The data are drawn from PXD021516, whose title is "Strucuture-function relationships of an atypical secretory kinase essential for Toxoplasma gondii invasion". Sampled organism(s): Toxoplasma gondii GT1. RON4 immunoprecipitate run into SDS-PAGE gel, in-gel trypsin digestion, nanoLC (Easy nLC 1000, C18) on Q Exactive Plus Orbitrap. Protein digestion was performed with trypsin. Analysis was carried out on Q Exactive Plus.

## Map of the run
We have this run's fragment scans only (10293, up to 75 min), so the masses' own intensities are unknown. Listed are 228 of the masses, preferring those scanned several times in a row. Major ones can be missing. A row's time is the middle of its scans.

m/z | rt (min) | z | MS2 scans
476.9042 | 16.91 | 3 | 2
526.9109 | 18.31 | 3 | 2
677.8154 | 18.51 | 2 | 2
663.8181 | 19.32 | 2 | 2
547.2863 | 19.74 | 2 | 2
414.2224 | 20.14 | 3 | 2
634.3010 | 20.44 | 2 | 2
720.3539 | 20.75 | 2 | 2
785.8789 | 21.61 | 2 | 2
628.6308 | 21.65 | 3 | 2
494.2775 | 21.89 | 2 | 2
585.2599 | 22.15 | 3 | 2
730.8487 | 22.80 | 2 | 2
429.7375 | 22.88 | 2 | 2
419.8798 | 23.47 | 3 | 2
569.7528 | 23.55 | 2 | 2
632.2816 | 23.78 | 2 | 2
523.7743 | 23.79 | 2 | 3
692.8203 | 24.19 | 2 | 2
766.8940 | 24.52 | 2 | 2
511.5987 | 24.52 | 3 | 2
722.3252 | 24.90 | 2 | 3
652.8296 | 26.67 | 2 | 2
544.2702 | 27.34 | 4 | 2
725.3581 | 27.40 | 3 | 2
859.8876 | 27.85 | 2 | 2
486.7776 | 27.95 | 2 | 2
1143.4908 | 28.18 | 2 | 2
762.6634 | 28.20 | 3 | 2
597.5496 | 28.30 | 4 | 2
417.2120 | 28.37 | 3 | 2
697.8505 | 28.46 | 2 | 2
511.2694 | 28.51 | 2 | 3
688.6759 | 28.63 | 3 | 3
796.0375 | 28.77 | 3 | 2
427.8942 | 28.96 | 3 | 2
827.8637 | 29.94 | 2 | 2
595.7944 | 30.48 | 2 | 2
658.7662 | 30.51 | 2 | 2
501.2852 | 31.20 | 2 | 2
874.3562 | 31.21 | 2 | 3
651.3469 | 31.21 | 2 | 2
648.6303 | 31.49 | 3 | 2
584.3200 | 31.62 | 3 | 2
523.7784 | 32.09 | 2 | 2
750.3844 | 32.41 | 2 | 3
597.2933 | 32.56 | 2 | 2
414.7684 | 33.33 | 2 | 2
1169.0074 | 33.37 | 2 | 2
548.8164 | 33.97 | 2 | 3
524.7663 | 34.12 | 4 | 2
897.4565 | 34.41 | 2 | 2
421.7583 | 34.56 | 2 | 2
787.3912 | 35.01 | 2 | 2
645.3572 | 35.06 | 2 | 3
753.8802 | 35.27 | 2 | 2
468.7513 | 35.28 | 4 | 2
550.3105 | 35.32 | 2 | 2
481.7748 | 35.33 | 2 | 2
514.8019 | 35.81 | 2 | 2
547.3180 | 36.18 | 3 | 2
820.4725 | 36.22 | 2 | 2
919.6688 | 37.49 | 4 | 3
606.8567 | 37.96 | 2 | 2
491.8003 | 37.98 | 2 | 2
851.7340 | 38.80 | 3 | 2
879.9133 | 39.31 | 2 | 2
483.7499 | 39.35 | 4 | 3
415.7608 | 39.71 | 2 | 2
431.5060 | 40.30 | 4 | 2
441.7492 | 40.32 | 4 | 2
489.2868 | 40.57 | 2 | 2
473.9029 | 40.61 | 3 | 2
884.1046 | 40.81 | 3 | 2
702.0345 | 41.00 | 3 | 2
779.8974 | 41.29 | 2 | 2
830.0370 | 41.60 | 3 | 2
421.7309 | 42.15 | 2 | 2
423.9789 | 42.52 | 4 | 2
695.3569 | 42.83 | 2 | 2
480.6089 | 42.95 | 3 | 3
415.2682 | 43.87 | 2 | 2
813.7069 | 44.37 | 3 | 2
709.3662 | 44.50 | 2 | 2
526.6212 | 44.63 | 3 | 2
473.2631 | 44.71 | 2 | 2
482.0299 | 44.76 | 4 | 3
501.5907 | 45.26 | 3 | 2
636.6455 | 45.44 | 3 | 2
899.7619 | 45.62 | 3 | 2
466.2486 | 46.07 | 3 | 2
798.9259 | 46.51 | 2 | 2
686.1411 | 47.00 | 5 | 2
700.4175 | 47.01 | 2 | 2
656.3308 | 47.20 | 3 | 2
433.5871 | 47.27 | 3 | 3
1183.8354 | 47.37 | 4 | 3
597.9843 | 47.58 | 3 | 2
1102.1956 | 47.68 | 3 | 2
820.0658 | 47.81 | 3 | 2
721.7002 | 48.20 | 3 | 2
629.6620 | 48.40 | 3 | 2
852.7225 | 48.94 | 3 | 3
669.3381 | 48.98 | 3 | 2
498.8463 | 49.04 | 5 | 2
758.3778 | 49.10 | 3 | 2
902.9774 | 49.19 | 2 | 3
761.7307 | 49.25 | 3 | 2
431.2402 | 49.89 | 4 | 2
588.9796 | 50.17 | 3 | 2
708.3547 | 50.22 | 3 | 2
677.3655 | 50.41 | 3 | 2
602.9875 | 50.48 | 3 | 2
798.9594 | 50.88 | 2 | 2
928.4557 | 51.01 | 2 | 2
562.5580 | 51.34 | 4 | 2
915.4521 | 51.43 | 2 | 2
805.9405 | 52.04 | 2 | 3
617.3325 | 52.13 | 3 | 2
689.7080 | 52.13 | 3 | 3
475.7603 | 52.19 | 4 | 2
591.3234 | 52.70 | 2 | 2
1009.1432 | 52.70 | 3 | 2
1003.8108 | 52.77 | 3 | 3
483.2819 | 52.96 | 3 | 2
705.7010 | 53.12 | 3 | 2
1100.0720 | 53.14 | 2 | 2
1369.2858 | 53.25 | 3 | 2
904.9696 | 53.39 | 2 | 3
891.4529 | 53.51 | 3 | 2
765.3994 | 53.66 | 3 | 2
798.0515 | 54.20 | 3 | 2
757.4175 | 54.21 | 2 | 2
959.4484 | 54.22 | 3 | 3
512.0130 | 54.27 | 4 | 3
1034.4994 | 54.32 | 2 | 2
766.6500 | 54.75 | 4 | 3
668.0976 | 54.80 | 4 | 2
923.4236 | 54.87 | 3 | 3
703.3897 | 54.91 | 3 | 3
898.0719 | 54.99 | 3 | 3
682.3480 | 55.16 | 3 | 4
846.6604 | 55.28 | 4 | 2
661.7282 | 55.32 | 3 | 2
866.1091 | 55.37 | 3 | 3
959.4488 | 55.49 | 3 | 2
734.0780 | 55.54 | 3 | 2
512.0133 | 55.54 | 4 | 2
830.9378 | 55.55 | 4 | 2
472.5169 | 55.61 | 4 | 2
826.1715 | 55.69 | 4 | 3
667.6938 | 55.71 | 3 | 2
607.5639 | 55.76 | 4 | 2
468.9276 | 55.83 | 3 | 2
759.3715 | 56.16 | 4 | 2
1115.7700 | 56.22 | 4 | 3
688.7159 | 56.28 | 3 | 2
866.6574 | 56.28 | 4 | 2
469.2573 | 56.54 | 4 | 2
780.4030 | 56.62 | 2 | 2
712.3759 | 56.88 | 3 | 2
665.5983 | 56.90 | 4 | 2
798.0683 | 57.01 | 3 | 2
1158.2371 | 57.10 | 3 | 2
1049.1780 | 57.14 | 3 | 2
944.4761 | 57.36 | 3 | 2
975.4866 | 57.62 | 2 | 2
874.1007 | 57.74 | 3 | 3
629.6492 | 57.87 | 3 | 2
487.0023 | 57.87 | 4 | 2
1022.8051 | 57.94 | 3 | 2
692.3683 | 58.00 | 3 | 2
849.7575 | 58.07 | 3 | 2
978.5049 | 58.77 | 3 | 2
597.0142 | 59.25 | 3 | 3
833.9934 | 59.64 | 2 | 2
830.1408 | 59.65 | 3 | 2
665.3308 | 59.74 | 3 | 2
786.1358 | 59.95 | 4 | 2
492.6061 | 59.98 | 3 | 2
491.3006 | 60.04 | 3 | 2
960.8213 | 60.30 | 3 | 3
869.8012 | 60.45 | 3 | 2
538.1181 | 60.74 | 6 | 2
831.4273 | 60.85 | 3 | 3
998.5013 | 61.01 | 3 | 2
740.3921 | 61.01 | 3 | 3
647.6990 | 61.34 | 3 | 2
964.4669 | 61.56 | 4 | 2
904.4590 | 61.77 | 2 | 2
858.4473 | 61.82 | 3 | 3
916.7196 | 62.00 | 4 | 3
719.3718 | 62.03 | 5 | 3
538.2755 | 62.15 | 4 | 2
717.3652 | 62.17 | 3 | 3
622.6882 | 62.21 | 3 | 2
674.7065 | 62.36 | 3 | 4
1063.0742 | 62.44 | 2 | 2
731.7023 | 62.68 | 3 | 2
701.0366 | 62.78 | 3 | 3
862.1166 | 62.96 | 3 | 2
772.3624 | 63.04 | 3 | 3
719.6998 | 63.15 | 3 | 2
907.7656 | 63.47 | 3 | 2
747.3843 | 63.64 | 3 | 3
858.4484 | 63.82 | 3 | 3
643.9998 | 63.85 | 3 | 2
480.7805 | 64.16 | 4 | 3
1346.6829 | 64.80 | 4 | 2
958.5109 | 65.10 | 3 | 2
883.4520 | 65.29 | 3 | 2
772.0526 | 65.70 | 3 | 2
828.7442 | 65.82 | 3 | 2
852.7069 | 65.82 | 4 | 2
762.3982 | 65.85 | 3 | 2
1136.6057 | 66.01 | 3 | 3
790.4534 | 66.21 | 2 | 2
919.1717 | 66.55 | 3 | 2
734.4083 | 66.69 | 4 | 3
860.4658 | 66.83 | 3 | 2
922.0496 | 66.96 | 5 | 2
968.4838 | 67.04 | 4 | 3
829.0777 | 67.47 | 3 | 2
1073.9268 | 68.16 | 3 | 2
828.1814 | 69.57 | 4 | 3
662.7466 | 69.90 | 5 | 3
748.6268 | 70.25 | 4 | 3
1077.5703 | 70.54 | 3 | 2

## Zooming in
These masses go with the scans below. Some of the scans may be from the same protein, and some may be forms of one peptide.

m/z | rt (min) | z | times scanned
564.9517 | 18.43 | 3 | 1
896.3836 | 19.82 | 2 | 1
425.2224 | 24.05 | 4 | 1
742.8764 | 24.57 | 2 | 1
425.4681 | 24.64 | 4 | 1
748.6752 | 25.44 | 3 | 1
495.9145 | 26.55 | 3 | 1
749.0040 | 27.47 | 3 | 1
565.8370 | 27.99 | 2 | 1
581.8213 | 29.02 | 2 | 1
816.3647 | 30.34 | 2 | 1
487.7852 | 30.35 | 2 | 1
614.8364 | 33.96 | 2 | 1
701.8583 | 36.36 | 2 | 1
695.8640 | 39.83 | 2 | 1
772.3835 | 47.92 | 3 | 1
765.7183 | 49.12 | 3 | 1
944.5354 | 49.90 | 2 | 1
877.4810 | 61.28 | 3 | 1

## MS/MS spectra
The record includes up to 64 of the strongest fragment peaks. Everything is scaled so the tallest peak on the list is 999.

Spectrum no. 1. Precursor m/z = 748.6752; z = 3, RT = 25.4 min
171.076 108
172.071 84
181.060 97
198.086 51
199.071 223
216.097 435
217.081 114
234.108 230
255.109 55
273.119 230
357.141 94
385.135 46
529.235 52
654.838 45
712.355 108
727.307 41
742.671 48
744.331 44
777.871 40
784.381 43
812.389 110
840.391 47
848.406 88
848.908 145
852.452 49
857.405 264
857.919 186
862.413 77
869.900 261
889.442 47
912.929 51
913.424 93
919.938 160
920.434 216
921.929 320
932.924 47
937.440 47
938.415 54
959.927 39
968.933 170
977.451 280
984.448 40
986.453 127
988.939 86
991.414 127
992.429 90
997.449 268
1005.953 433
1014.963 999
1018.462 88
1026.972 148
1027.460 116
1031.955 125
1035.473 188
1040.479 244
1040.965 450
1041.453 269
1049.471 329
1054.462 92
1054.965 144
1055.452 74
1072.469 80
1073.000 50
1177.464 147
Matched peaks:
* 172.071 = internal NG
* 198.086 = b2-H2O
* 199.071 = b2-NH3
* 216.097 = b2
* 217.081 = y2-NH3
* 234.108 = y2
* 255.109 = b3-H2O
* 273.119 = b3
* 385.135 = b4-NH3
* 529.235 = internal REQD
* 727.307 = b7-NH3
* 742.671 = precursor-H2O^3
* 744.331 = b7
* 848.406 = y16-H2O^2
* 848.908 = y16-NH3^2
* 857.405 = y16^2
* 862.413 = b16^2
* 912.929 = y17-H2O^2
* 913.424 = y17-NH3^2
* 919.938 = b17^2
* 920.434 = b17^2 isotope
* 921.929 = y17^2
* 937.440 = b9-NH3
* 968.933 = b18-NH3^2
* 977.451 = b18^2
* 986.453 = y18^2
* 991.414 = y9
* 997.449 = b19-NH3^2
* 1005.953 = b19^2
* 1014.963 = y19^2
* 1040.479 = b20-H2O^2
* 1040.965 = b20-NH3^2
* 1049.471 = b20^2
* 1177.464 = y11
Sequence: TNGEEGRPLLGEGREQDDGSQ
Confidence: 0.99
Alternatives: none found

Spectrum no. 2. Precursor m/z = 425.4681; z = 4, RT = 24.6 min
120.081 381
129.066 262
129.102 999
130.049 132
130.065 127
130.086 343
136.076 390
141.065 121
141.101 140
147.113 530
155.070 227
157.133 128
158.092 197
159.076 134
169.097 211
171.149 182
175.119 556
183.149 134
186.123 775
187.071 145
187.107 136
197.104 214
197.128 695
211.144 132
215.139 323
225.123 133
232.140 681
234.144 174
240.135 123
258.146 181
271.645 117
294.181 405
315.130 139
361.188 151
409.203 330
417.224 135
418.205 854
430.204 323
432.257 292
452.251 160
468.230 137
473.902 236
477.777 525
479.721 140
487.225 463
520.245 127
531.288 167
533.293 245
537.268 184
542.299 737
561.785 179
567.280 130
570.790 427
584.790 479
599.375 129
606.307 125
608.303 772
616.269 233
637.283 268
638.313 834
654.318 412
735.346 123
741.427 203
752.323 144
Matched peaks:
* 158.092 = b3^2
* 175.119 = y1
* 197.104 = b2-NH3
* 232.140 = y2
* 418.205 = y4
* 430.204 = b4
* 477.777 = y9^2
* 479.721 = b9^2
* 487.225 = b5
* 531.288 = y5
* 533.293 = y10-H2O^2
* 542.299 = y10^2
* 584.790 = b11^2
* 616.269 = b6
* 741.427 = y7
Sequence: GRTN(deam)GEEGRPLLGEGR
Confidence: 0.95
Alternatives: none found

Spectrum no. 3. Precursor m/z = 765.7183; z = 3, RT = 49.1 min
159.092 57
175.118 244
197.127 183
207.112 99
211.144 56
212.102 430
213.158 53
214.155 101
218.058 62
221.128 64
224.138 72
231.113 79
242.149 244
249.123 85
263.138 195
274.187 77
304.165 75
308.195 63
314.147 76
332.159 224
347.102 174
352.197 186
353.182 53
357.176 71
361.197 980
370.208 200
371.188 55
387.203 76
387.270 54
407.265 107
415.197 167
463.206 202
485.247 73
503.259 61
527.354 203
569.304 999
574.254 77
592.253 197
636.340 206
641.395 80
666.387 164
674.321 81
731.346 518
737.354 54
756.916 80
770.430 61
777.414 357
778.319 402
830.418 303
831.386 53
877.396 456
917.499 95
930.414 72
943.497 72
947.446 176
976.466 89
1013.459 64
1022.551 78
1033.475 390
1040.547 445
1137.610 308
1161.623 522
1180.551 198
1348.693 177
Matched peaks:
* 159.092 = Imm-W
* 175.118 = y1
* 207.112 = a2
* 308.195 = internal PPL
* 353.182 = internal LEQ-H2O
* 357.176 = y6-H2O^2
* 361.197 = y2
* 371.188 = internal LEQ
* 407.265 = internal PPLV
* 569.304 = y10^2
* 574.254 = b5-NH3
* 674.321 = y5
* 731.346 = y6
* 830.418 = y7
* 930.414 = b8-NH3
* 943.497 = y8
* 947.446 = b8
* 1022.551 = y9-H2O
* 1040.547 = y9
* 1137.610 = y10
* 1348.693 = y12
Sequence: YAENLEQVPNPPLVGPTDWR
Confidence: 0.90
Alternatives: none found

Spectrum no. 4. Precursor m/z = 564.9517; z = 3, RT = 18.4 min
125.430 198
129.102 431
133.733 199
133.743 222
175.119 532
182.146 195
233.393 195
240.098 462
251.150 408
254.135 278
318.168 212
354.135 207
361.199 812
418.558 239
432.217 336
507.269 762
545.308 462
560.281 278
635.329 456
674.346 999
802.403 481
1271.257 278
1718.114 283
Matched peaks:
* 175.119 = y1
* 251.150 = b2
* 254.135 = b4^2
* 318.168 = b5^2
* 361.199 = b3-H2O
* 432.217 = y3
* 507.269 = b4
* 545.308 = y4
* 635.329 = b5
* 674.346 = y5
* 802.403 = y6
Sequence: HLQQQQQQEIQER
Confidence: 0.99
Alternatives: none found

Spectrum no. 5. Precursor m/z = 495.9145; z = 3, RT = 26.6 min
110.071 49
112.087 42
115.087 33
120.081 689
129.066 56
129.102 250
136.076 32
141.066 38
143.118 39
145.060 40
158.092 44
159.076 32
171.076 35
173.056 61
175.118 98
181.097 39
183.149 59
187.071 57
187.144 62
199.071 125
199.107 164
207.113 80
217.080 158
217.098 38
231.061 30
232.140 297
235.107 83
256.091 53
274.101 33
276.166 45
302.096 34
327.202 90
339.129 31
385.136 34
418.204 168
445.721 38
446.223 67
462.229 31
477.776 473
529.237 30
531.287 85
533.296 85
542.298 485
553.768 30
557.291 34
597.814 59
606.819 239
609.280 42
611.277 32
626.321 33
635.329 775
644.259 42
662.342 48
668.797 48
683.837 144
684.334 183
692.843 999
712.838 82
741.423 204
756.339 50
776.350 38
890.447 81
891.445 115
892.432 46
Compared with scan 2, the neutral mass is about 213.12 Da lighter. The peaks in common include that scan's y1, y2, y4, y5, y7, y9^2 and y10^2. Shifted by that mass: scan 2's b4 to 217.080 (b2 here), b5 to 274.101 (b3 here).
Matched peaks:
* 112.087 = Imm-R-NH3
* 145.060 = internal N(deam)G-CO
* 158.092 = y1-NH3
* 159.076 = internal GE-CO
* 173.056 = internal N(deam)G
* 175.118 = y1
* 181.097 = y3^2
* 187.071 = internal GE
* 199.071 = b2-H2O
* 217.080 = b2
* 232.140 = y2
* 256.091 = b3-H2O
* 274.101 = b3
* 302.096 = internal N(deam)GE
* 385.136 = b4-H2O
* 418.204 = y4
* 462.229 = y13^3
* 477.776 = y9^2
* 531.287 = y5
* 533.296 = y10-H2O^2
* 542.298 = y10^2
* 597.814 = y11-H2O^2
* 606.819 = y11^2
* 626.321 = y12-H2O^2
* 635.329 = y12^2
* 683.837 = y13-H2O^2
* 684.334 = y13-NH3^2
* 692.843 = y13^2
* 741.423 = y7
Sequence: TN(deam)GEEGRPLLGEGR
Confidence: 0.99
Alternatives: none found

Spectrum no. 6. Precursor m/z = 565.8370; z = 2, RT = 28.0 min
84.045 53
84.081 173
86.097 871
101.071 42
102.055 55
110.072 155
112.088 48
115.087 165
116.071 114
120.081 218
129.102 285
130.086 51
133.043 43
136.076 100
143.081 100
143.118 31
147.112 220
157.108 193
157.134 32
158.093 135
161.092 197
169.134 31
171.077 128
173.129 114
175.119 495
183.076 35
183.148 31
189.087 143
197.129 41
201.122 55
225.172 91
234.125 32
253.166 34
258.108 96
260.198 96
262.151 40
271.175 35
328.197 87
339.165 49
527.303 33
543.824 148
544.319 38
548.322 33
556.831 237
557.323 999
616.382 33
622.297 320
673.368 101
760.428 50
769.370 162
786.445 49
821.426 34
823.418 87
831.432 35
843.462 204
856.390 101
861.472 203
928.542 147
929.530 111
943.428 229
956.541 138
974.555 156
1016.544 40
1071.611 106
Matched peaks:
* 86.097 = Imm-L/I
* 112.088 = Imm-R-NH3
* 157.108 = y1-H2O
* 158.093 = y1-NH3
* 161.092 = internal TS-CO
* 171.077 = internal TS-H2O
* 173.129 = internal SL-CO
* 175.119 = y1
* 189.087 = internal TS
* 201.122 = internal SL
* 253.166 = b2-NH3
* 271.175 = y2-NH3
* 328.197 = y3-NH3
* 556.831 = precursor-H2O^2
* 557.323 = precursor-NH3^2
* 616.382 = y6
* 673.368 = b7
* 760.428 = y8
* 786.445 = b8
* 843.462 = b9
* 861.472 = y9
* 956.541 = b10
* 974.555 = y10
Sequence: RLTSGASLGLR
Confidence: 0.99
Alternatives: none found

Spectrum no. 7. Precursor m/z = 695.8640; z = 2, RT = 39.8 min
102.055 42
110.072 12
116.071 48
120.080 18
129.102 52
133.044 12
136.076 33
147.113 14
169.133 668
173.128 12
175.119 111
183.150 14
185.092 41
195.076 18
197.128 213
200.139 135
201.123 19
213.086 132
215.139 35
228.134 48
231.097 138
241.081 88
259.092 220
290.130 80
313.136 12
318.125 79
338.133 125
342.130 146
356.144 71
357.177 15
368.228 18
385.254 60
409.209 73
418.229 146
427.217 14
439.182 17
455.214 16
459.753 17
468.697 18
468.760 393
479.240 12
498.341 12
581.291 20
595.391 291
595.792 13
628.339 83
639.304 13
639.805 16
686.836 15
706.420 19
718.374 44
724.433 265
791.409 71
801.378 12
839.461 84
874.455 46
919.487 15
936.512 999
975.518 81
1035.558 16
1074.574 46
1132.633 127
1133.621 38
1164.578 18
Matched peaks:
* 102.055 = a1
* 169.133 = internal PV-CO
* 175.119 = y1
* 185.092 = internal PD-CO
* 197.128 = internal PV
* 213.086 = internal PD
* 231.097 = a2
* 241.081 = b2-H2O
* 259.092 = b2
* 338.133 = b3-H2O
* 342.130 = internal PDE
* 356.144 = b3
* 368.228 = y3-NH3
* 385.254 = y3
* 409.209 = internal PVPD
* 427.217 = a4
* 439.182 = internal PDEP
* 455.214 = b4
* 459.753 = y8-H2O^2
* 468.760 = y8^2
* 498.341 = y4
* 595.391 = y5
* 706.420 = y6-H2O
* 724.433 = y6
* 839.461 = y7
* 919.487 = y8-NH3
* 936.512 = y8
* 1132.633 = y10
Sequence: EEPVPDEPLPLR
Confidence: 0.99
Alternatives: none found

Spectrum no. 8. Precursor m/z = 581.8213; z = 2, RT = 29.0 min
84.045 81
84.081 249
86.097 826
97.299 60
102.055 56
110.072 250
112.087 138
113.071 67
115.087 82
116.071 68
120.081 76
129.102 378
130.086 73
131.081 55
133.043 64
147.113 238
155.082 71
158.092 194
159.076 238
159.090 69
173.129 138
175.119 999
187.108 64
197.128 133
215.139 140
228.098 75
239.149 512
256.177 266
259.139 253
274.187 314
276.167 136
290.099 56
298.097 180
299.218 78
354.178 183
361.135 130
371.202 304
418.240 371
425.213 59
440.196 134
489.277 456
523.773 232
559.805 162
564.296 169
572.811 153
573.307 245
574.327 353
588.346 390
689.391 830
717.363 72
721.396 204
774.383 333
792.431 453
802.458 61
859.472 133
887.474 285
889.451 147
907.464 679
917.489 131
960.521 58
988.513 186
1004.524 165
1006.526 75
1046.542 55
Matched peaks:
* 86.097 = Imm-L/I
* 112.087 = Imm-R-NH3
* 120.081 = Imm-F
* 158.092 = y1-NH3
* 175.119 = y1
* 197.128 = internal LT-H2O
* 215.139 = internal LT
* 239.149 = b2-NH3
* 256.177 = b2
* 259.139 = y2-NH3
* 276.167 = y2
* 354.178 = b3-NH3
* 371.202 = b3
* 425.213 = b4-NH3
* 523.773 = y10-NH3^2
* 572.811 = precursor-H2O^2
* 573.307 = precursor-NH3^2
* 574.327 = y6
* 717.363 = b7
* 721.396 = y7
* 774.383 = b8
* 792.431 = y8
* 859.472 = a9
* 887.474 = b9
* 889.451 = y9-H2O
* 907.464 = y9
* 960.521 = a10
* 988.513 = b10
* 1046.542 = y10-NH3
Sequence: VRDAFGAGLTR
Confidence: 0.99
Alternatives: none found

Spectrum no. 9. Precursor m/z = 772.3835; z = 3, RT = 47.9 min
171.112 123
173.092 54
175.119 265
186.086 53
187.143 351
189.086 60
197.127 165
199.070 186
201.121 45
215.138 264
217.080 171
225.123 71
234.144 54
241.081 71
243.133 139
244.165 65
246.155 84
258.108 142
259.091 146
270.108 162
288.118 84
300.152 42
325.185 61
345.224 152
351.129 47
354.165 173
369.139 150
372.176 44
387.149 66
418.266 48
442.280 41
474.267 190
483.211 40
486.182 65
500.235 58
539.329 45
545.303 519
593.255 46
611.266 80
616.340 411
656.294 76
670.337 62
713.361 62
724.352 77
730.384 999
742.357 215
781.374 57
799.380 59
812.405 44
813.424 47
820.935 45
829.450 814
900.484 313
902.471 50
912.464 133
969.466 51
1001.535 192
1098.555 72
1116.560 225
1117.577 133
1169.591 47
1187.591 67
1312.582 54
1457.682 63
Matched peaks:
* 171.112 = internal LG
* 173.092 = internal TA
* 175.119 = y1
* 186.086 = internal NA
* 189.086 = internal DT-CO
* 199.070 = internal DT-H2O
* 215.138 = a2
* 217.080 = internal DT
* 225.123 = b2-H2O
* 241.081 = internal EE-H2O
* 243.133 = b2
* 246.155 = y2
* 258.108 = internal EQ
* 259.091 = internal EE
* 270.108 = internal DTA-H2O
* 288.118 = internal DTA
* 300.152 = internal AEV
* 345.224 = y3
* 354.165 = b3-H2O
* 369.139 = internal EEQ-H2O
* 372.176 = b3
* 387.149 = internal EEQ
* 474.267 = y4
* 483.211 = b4-H2O
* 500.235 = internal LEEQ
* 545.303 = y5
* 611.266 = b5-H2O
* 616.340 = y6
* 713.361 = y7-NH3
* 724.352 = b6-H2O
* 730.384 = y7
* 742.357 = b6
* 781.374 = b7-H2O
* 799.380 = b7
* 829.450 = y8
* 900.484 = y9
* 912.464 = b8
* 1001.535 = y10
* 1098.555 = y11-H2O
* 1116.560 = y11
* 1169.591 = y12-H2O
* 1187.591 = y12
Sequence: ELEEQLGIDTADTAVNAAEVAR
Confidence: 0.99
Alternatives: none found

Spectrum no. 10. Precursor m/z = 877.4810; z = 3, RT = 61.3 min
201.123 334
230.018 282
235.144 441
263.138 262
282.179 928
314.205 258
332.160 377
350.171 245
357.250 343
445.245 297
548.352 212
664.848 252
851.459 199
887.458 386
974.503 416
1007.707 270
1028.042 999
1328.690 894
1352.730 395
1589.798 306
Matched peaks:
* 201.123 = internal SL
* 235.144 = a2
* 263.138 = b2
* 282.179 = internal LPA
* 314.205 = internal SLL
* 332.160 = b3-H2O
* 350.171 = b3
* 445.245 = b4-H2O
* 548.352 = y4
* 664.848 = y12^2
* 887.458 = y17^2
* 974.503 = y8
* 1028.042 = y20^2
* 1328.690 = y12
* 1589.798 = y15
Sequence: YVSLLPALLASSSPSAVHSSDFLLR
Confidence: 0.90
Alternatives: none found

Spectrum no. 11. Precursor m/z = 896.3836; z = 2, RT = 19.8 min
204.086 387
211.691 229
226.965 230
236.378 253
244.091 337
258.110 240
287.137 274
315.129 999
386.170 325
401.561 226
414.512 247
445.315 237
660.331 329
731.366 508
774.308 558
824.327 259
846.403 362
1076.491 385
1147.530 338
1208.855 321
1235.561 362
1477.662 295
Matched peaks:
* 258.110 = internal GEA
* 287.137 = a4
* 315.129 = b4
* 386.170 = b5
* 660.331 = y7
* 731.366 = y8
* 846.403 = y9
* 1076.491 = y11
* 1147.530 = y12
* 1477.662 = y16
Sequence: AGGEAGDSATEDAGAANAEK
Confidence: 0.90
Alternatives: none found

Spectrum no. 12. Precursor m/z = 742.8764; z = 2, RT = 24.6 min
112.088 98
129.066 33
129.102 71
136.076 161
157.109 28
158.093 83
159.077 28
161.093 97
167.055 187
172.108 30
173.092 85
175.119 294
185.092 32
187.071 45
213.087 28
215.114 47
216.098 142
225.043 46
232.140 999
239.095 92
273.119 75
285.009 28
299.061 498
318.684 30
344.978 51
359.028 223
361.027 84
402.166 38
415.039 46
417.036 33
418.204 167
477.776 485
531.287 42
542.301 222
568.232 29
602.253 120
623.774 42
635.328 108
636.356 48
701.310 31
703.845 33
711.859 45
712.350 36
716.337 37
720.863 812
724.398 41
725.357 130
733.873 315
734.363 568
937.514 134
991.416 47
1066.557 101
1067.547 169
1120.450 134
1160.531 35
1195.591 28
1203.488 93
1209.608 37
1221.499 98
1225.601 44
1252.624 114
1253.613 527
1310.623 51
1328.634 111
Against scan 5, the neutral mass is about 0.98 Da lighter. The peaks in common include that scan's y1, y2, y4, y5, y9^2, y10^2 and y12^2. Shifted by that mass: scan 5's b2 to 216.098, b3 to 273.119.
Matched peaks:
* 112.088 = Imm-R-NH3
* 157.109 = y1-H2O
* 158.093 = y1-NH3
* 159.077 = internal GE-CO
* 175.119 = y1
* 187.071 = internal GE
* 215.114 = y2-NH3
* 216.098 = b2
* 232.140 = y2
* 273.119 = b3
* 402.166 = b4
* 418.204 = y4
* 477.776 = y9^2
* 531.287 = y5
* 542.301 = y10^2
* 635.328 = y12^2
* 724.398 = y7-NH3
* 733.873 = precursor-H2O^2
* 734.363 = precursor-NH3^2
* 937.514 = y9-NH3
* 1066.557 = y10-NH3
* 1067.547 = b10
* 1252.624 = y12-NH3
* 1253.613 = b12
* 1310.623 = b13
Sequence: TNGEEGRPLLGEGR
Confidence: 0.99
Alternatives: none found

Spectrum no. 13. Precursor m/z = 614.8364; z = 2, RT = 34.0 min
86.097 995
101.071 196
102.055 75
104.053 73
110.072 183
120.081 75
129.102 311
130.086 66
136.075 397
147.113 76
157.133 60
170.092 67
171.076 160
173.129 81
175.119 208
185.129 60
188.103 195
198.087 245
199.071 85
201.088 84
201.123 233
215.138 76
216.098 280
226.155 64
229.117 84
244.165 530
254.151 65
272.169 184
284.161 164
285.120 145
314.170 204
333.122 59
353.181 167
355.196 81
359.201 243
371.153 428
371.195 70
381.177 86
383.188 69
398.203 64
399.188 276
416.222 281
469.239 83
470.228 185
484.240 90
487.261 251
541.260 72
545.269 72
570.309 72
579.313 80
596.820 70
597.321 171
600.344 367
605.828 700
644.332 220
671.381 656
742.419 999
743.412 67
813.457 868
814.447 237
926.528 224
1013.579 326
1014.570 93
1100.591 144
Matched peaks:
* 86.097 = Imm-L/I
* 101.071 = a1
* 157.133 = internal LA-CO
* 173.129 = internal SL-CO
* 175.119 = y1
* 185.129 = internal LA
* 188.103 = a2
* 198.087 = b2-H2O
* 199.071 = b2-NH3
* 201.123 = internal SL
* 216.098 = b2
* 272.169 = y2
* 285.120 = b3-H2O
* 359.201 = y3
* 398.203 = b4-H2O
* 399.188 = b4-NH3
* 416.222 = b4
* 469.239 = b5-H2O
* 470.228 = b5-NH3
* 487.261 = y4
* 541.260 = b6-NH3
* 600.344 = y5
* 605.828 = precursor-H2O^2
* 671.381 = y6
* 742.419 = b8
* 813.457 = y8
* 926.528 = y9
* 1013.579 = y10
* 1100.591 = y11
Sequence: QSSLAAALQSPR
Confidence: 0.99
Alternatives: none found

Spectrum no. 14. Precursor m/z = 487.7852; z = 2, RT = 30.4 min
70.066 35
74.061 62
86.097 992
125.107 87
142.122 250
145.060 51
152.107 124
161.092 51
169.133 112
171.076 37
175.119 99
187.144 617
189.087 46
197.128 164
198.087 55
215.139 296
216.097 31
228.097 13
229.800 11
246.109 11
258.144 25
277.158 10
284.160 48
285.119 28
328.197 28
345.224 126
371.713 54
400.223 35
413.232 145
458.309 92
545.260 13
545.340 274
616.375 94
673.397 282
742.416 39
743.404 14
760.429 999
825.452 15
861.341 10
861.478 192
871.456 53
Against scan 6, this peptide measures about 156.10 Da lighter. The peaks in common include scan 6's y1, y6, y8 and y9.
Matched peaks:
* 74.061 = Imm-T
* 86.097 = Imm-L/I
* 145.060 = internal SG
* 161.092 = internal TS-CO
* 171.076 = internal TS-H2O
* 175.119 = y1
* 187.144 = a2
* 189.087 = internal TS
* 197.128 = b2-H2O
* 198.087 = internal SGA-H2O
* 215.139 = b2
* 216.097 = internal SGA
* 228.097 = internal TSG-H2O
* 246.109 = internal TSG
* 258.144 = internal SLG
* 284.160 = b3-H2O
* 328.197 = y3-NH3
* 345.224 = y3
* 371.713 = y8-H2O^2
* 458.309 = y4
* 545.340 = y5
* 616.375 = y6
* 673.397 = y7
* 742.416 = y8-H2O
* 743.404 = y8-NH3
* 760.429 = y8
* 861.478 = y9
Sequence: LTSGASLGLR
Confidence: 0.99
Alternatives: none found

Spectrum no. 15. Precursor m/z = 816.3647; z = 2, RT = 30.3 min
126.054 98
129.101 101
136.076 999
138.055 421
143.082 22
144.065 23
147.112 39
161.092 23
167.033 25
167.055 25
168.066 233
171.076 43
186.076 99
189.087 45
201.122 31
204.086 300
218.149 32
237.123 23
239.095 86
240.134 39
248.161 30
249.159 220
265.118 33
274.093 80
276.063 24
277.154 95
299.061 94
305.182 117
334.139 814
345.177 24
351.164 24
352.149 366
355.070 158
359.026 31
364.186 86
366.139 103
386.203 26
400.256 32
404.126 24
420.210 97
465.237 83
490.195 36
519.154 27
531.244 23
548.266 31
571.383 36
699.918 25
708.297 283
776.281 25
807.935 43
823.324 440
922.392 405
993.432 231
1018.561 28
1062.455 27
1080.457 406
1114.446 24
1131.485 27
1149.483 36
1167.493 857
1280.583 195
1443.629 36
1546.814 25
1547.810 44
Matched peaks:
* 129.101 = y1-H2O
* 136.076 = Imm-Y
* 147.112 = y1
* 161.092 = a2
* 171.076 = b2-H2O
* 189.087 = b2
* 201.122 = y2-NH3
* 218.149 = y2
* 237.123 = internal TY-CO
* 249.159 = internal YL-CO
* 265.118 = internal TY
* 276.063 = internal DC(cam)
* 277.154 = internal YL
* 305.182 = y3
* 334.139 = b3-H2O
* 345.177 = internal SSAV
* 352.149 = b3
* 364.186 = internal YLS
* 404.126 = internal DC(cam)Q
* 420.210 = y4
* 465.237 = b4
* 531.244 = y5-NH3
* 548.266 = y5
* 708.297 = y6
* 823.324 = y7
* 922.392 = y8
* 993.432 = y9
* 1062.455 = y10-H2O
* 1080.457 = y10
* 1149.483 = y11-H2O
* 1167.493 = y11
* 1280.583 = y12
* 1443.629 = y13
Sequence: STYLSSAVDC(cam)QDSAK
Confidence: 0.99
Alternatives: none found

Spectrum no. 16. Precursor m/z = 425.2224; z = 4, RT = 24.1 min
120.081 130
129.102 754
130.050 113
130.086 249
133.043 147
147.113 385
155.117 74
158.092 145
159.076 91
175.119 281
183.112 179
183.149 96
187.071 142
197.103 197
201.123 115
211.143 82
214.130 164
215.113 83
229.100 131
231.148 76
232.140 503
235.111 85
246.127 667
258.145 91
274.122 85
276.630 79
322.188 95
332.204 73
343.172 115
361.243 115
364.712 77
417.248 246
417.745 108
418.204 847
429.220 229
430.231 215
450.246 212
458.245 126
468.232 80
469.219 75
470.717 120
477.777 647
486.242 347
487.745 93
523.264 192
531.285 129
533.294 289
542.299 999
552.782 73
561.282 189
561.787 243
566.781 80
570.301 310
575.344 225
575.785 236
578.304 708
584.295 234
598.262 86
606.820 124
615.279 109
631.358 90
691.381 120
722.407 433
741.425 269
Against scan 2, the neutral mass is about 0.98 Da lighter. Shared peaks include that scan's b3^2, y1, y2, y4, y5, y7, y9^2 and y10^2. Shifted by that mass, divided by the ion's charge: that scan's b4 to 429.220, b5 to 486.242, b6 to 615.279, b11^2 to 584.295.
Matched peaks:
* 158.092 = b3^2
* 159.076 = internal GE-CO
* 175.119 = y1
* 183.149 = internal PL-CO
* 187.071 = internal GE
* 197.103 = b2-NH3
* 211.143 = internal PL
* 214.130 = b2
* 215.113 = b4^2
* 232.140 = y2
* 235.111 = b5-NH3^2
* 343.172 = y3-H2O
* 418.204 = y4
* 429.220 = b4
* 458.245 = a5
* 468.232 = b5-H2O
* 469.219 = b5-NH3
* 470.717 = b9-NH3^2
* 477.777 = y9^2
* 486.242 = b5
* 531.285 = y5
* 533.294 = y10-H2O^2
* 542.299 = y10^2
* 575.785 = b11-NH3^2
* 584.295 = b11^2
* 598.262 = b6-NH3
* 606.820 = y11^2
* 615.279 = b6
* 741.425 = y7
Sequence: GRTNGEEGRPLLGEGR
Confidence: 0.99
Alternatives: none found

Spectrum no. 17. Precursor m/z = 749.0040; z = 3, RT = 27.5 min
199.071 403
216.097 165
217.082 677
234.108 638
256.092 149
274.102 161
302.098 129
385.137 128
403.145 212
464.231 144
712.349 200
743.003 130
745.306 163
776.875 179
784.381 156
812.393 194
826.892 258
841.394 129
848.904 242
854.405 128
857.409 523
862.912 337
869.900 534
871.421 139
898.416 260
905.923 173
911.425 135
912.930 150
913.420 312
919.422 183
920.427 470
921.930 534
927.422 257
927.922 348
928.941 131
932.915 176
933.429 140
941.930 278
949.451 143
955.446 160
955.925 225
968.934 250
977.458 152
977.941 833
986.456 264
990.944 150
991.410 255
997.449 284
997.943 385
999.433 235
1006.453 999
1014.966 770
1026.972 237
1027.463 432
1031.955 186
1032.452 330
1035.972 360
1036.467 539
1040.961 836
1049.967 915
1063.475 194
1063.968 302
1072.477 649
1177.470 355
Against scan 1, this peptide measures about 0.99 Da heavier. Recurring here: that scan's y2, y9, y11, y16^2, y17^2, y18^2 and y19^2. Shifted by that mass, divided by the ion's charge: that scan's b2 to 217.082, b3 to 274.102, b7 to 745.306, b16^2 to 862.912, b17^2 to 920.427.
Matched peaks:
* 199.071 = b2-H2O
* 216.097 = y2-H2O
* 217.082 = b2
* 234.108 = y2
* 256.092 = b3-H2O
* 274.102 = b3
* 302.098 = internal N(deam)GE
* 385.137 = b4-H2O
* 403.145 = b4
* 743.003 = precursor-H2O^3
* 745.306 = b7
* 848.904 = y16-NH3^2
* 854.405 = b16-NH3^2
* 857.409 = y16^2
* 862.912 = b16^2
* 911.425 = b17-H2O^2
* 912.930 = y17-H2O^2
* 913.420 = y17-NH3^2
* 920.427 = b17^2
* 921.930 = y17^2
* 955.446 = b9
* 968.934 = b18-H2O^2
* 977.941 = b18^2
* 986.456 = y18^2
* 991.410 = y9
* 997.449 = b19-H2O^2
* 997.943 = b19-NH3^2
* 1006.453 = b19^2
* 1014.966 = y19^2
* 1040.961 = b20-H2O^2
* 1049.967 = b20^2
* 1063.475 = y20-H2O^2
* 1063.968 = y20-NH3^2
* 1072.477 = y20^2
* 1177.470 = y11
Sequence: TN(deam)GEEGRPLLGEGREQDDGSQ
Confidence: 0.99
Alternatives: none found

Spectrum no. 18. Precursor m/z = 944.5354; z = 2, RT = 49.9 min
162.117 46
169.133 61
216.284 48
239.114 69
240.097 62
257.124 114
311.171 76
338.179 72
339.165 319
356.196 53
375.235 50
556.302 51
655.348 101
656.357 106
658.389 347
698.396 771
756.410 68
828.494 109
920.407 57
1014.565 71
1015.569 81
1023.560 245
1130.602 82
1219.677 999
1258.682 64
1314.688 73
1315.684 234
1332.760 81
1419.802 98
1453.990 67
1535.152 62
Matched peaks:
* 239.114 = b2-H2O
* 240.097 = b2-NH3
* 257.124 = b2
* 338.179 = b3-H2O
* 339.165 = b3-NH3
* 356.196 = b3
* 556.302 = b5
* 698.396 = y6
* 1023.560 = y9
* 1219.677 = y11
* 1332.760 = y12
* 1419.802 = y13
Sequence: QQVLSLPVPLDPAVQQR
Confidence: 0.90
Alternatives: none found

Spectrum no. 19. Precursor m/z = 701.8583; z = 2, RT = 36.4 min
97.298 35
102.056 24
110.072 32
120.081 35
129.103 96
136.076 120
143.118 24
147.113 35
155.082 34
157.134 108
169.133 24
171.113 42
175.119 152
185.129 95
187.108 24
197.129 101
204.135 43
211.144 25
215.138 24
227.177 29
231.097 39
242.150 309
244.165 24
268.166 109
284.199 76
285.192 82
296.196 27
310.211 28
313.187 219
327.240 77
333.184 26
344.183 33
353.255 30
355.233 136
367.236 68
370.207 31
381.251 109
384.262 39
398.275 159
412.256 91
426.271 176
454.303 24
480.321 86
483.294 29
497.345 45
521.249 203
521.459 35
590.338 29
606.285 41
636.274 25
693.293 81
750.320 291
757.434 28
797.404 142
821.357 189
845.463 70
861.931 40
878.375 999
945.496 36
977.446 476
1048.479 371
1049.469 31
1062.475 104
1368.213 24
Matched peaks:
* 143.118 = internal GL-CO
* 157.134 = internal LA-CO
* 171.113 = internal GL
* 175.119 = y1
* 185.129 = internal LA
* 227.177 = internal LL
* 242.150 = b3
* 284.199 = internal GLL
* 327.240 = a4
* 355.233 = b4
* 398.275 = a5
* 426.271 = b5
* 521.249 = y4
* 636.274 = y5
* 693.293 = y6
* 750.320 = y7
* 821.357 = y8
* 878.375 = y9
* 977.446 = y10
* 1048.479 = y11
Sequence: AGLLAVGAGGDVC(cam)SR
Confidence: 0.99
Alternatives: none found

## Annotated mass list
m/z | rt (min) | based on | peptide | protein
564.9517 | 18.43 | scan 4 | HLQQQQQQEIQER | WD domain, G-beta repeat-containing protein (S7UMW1)
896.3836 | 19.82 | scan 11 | AGGEAGDSATEDAGAANAEK | WD domain, G-beta repeat-containing protein (S7UMW1)
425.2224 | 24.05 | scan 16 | GRTNGEEGRPLLGEGR | Rhoptry protein ROP1 (S7W7R3)
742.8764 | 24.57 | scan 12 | TNGEEGRPLLGEGR | Rhoptry protein ROP1 (S7W7R3)
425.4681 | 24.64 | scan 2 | GRTN(deam)GEEGRPLLGEGR | Rhoptry protein ROP1 (S7W7R3)
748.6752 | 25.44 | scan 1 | TNGEEGRPLLGEGREQDDGSQ | Rhoptry protein ROP1 (S7W7R3)
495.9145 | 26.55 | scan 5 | TN(deam)GEEGRPLLGEGR | Rhoptry protein ROP1 (S7W7R3)
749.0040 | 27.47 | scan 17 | TN(deam)GEEGRPLLGEGREQDDGSQ | Rhoptry protein ROP1 (S7W7R3)
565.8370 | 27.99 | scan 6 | RLTSGASLGLR | Rhoptry protein ROP1 (S7W7R3)
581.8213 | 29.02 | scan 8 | VRDAFGAGLTR | Rhoptry protein ROP1 (S7W7R3)
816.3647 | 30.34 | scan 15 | STYLSSAVDC(cam)QDSAK | ubiquitinyl hydrolase 1 (S7UPJ5)
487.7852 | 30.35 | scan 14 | LTSGASLGLR | Rhoptry protein ROP1 (S7W7R3)
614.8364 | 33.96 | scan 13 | QSSLAAALQSPR | ubiquitinyl hydrolase 1 (S7UPJ5)
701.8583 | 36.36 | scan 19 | AGLLAVGAGGDVC(cam)SR | ubiquitinyl hydrolase 1 (S7UPJ5)
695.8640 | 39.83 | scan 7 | EEPVPDEPLPLR | Putative eukaryotic initiation factor-4E (A0A125YS61)
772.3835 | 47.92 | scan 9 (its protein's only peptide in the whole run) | ELEEQLGIDTADTAVNAAEVAR | TMEM205-like domain-containing protein (A0A125YSM3) (rests on one peptide)
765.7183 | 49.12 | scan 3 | YAENLEQVPNPPLVGPTDWR | ubiquitinyl hydrolase 1 (S7UPJ5)
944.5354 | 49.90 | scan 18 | QQVLSLPVPLDPAVQQR | ubiquitinyl hydrolase 1 (S7UPJ5)
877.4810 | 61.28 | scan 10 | YVSLLPALLASSSPSAVHSSDFLLR | ubiquitinyl hydrolase 1 (S7UPJ5)

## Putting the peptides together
- Scans 1, 2, 5, 6, 8, 12, 14, 16 and 17: 6 peptides of Rhoptry protein ROP1 (TGGT1_309590, S7W7R3). These scans cover residues 367-377, 419-429 and 434-456 of its 456 residues.
- Scans 3, 10, 13, 15, 18 and 19: 6 peptides of ubiquitinyl hydrolase 1 (TGGT1_213870, S7UPJ5). These scans cover residues 220-234, 294-313, 477-513, 679-695 and 943-957 of its 1071 residues.
- Scans 4 and 11: 2 peptides of WD domain, G-beta repeat-containing protein (TGGT1_254480, S7UMW1). These scans cover residues 137-156 and 788-800 of its 816 residues.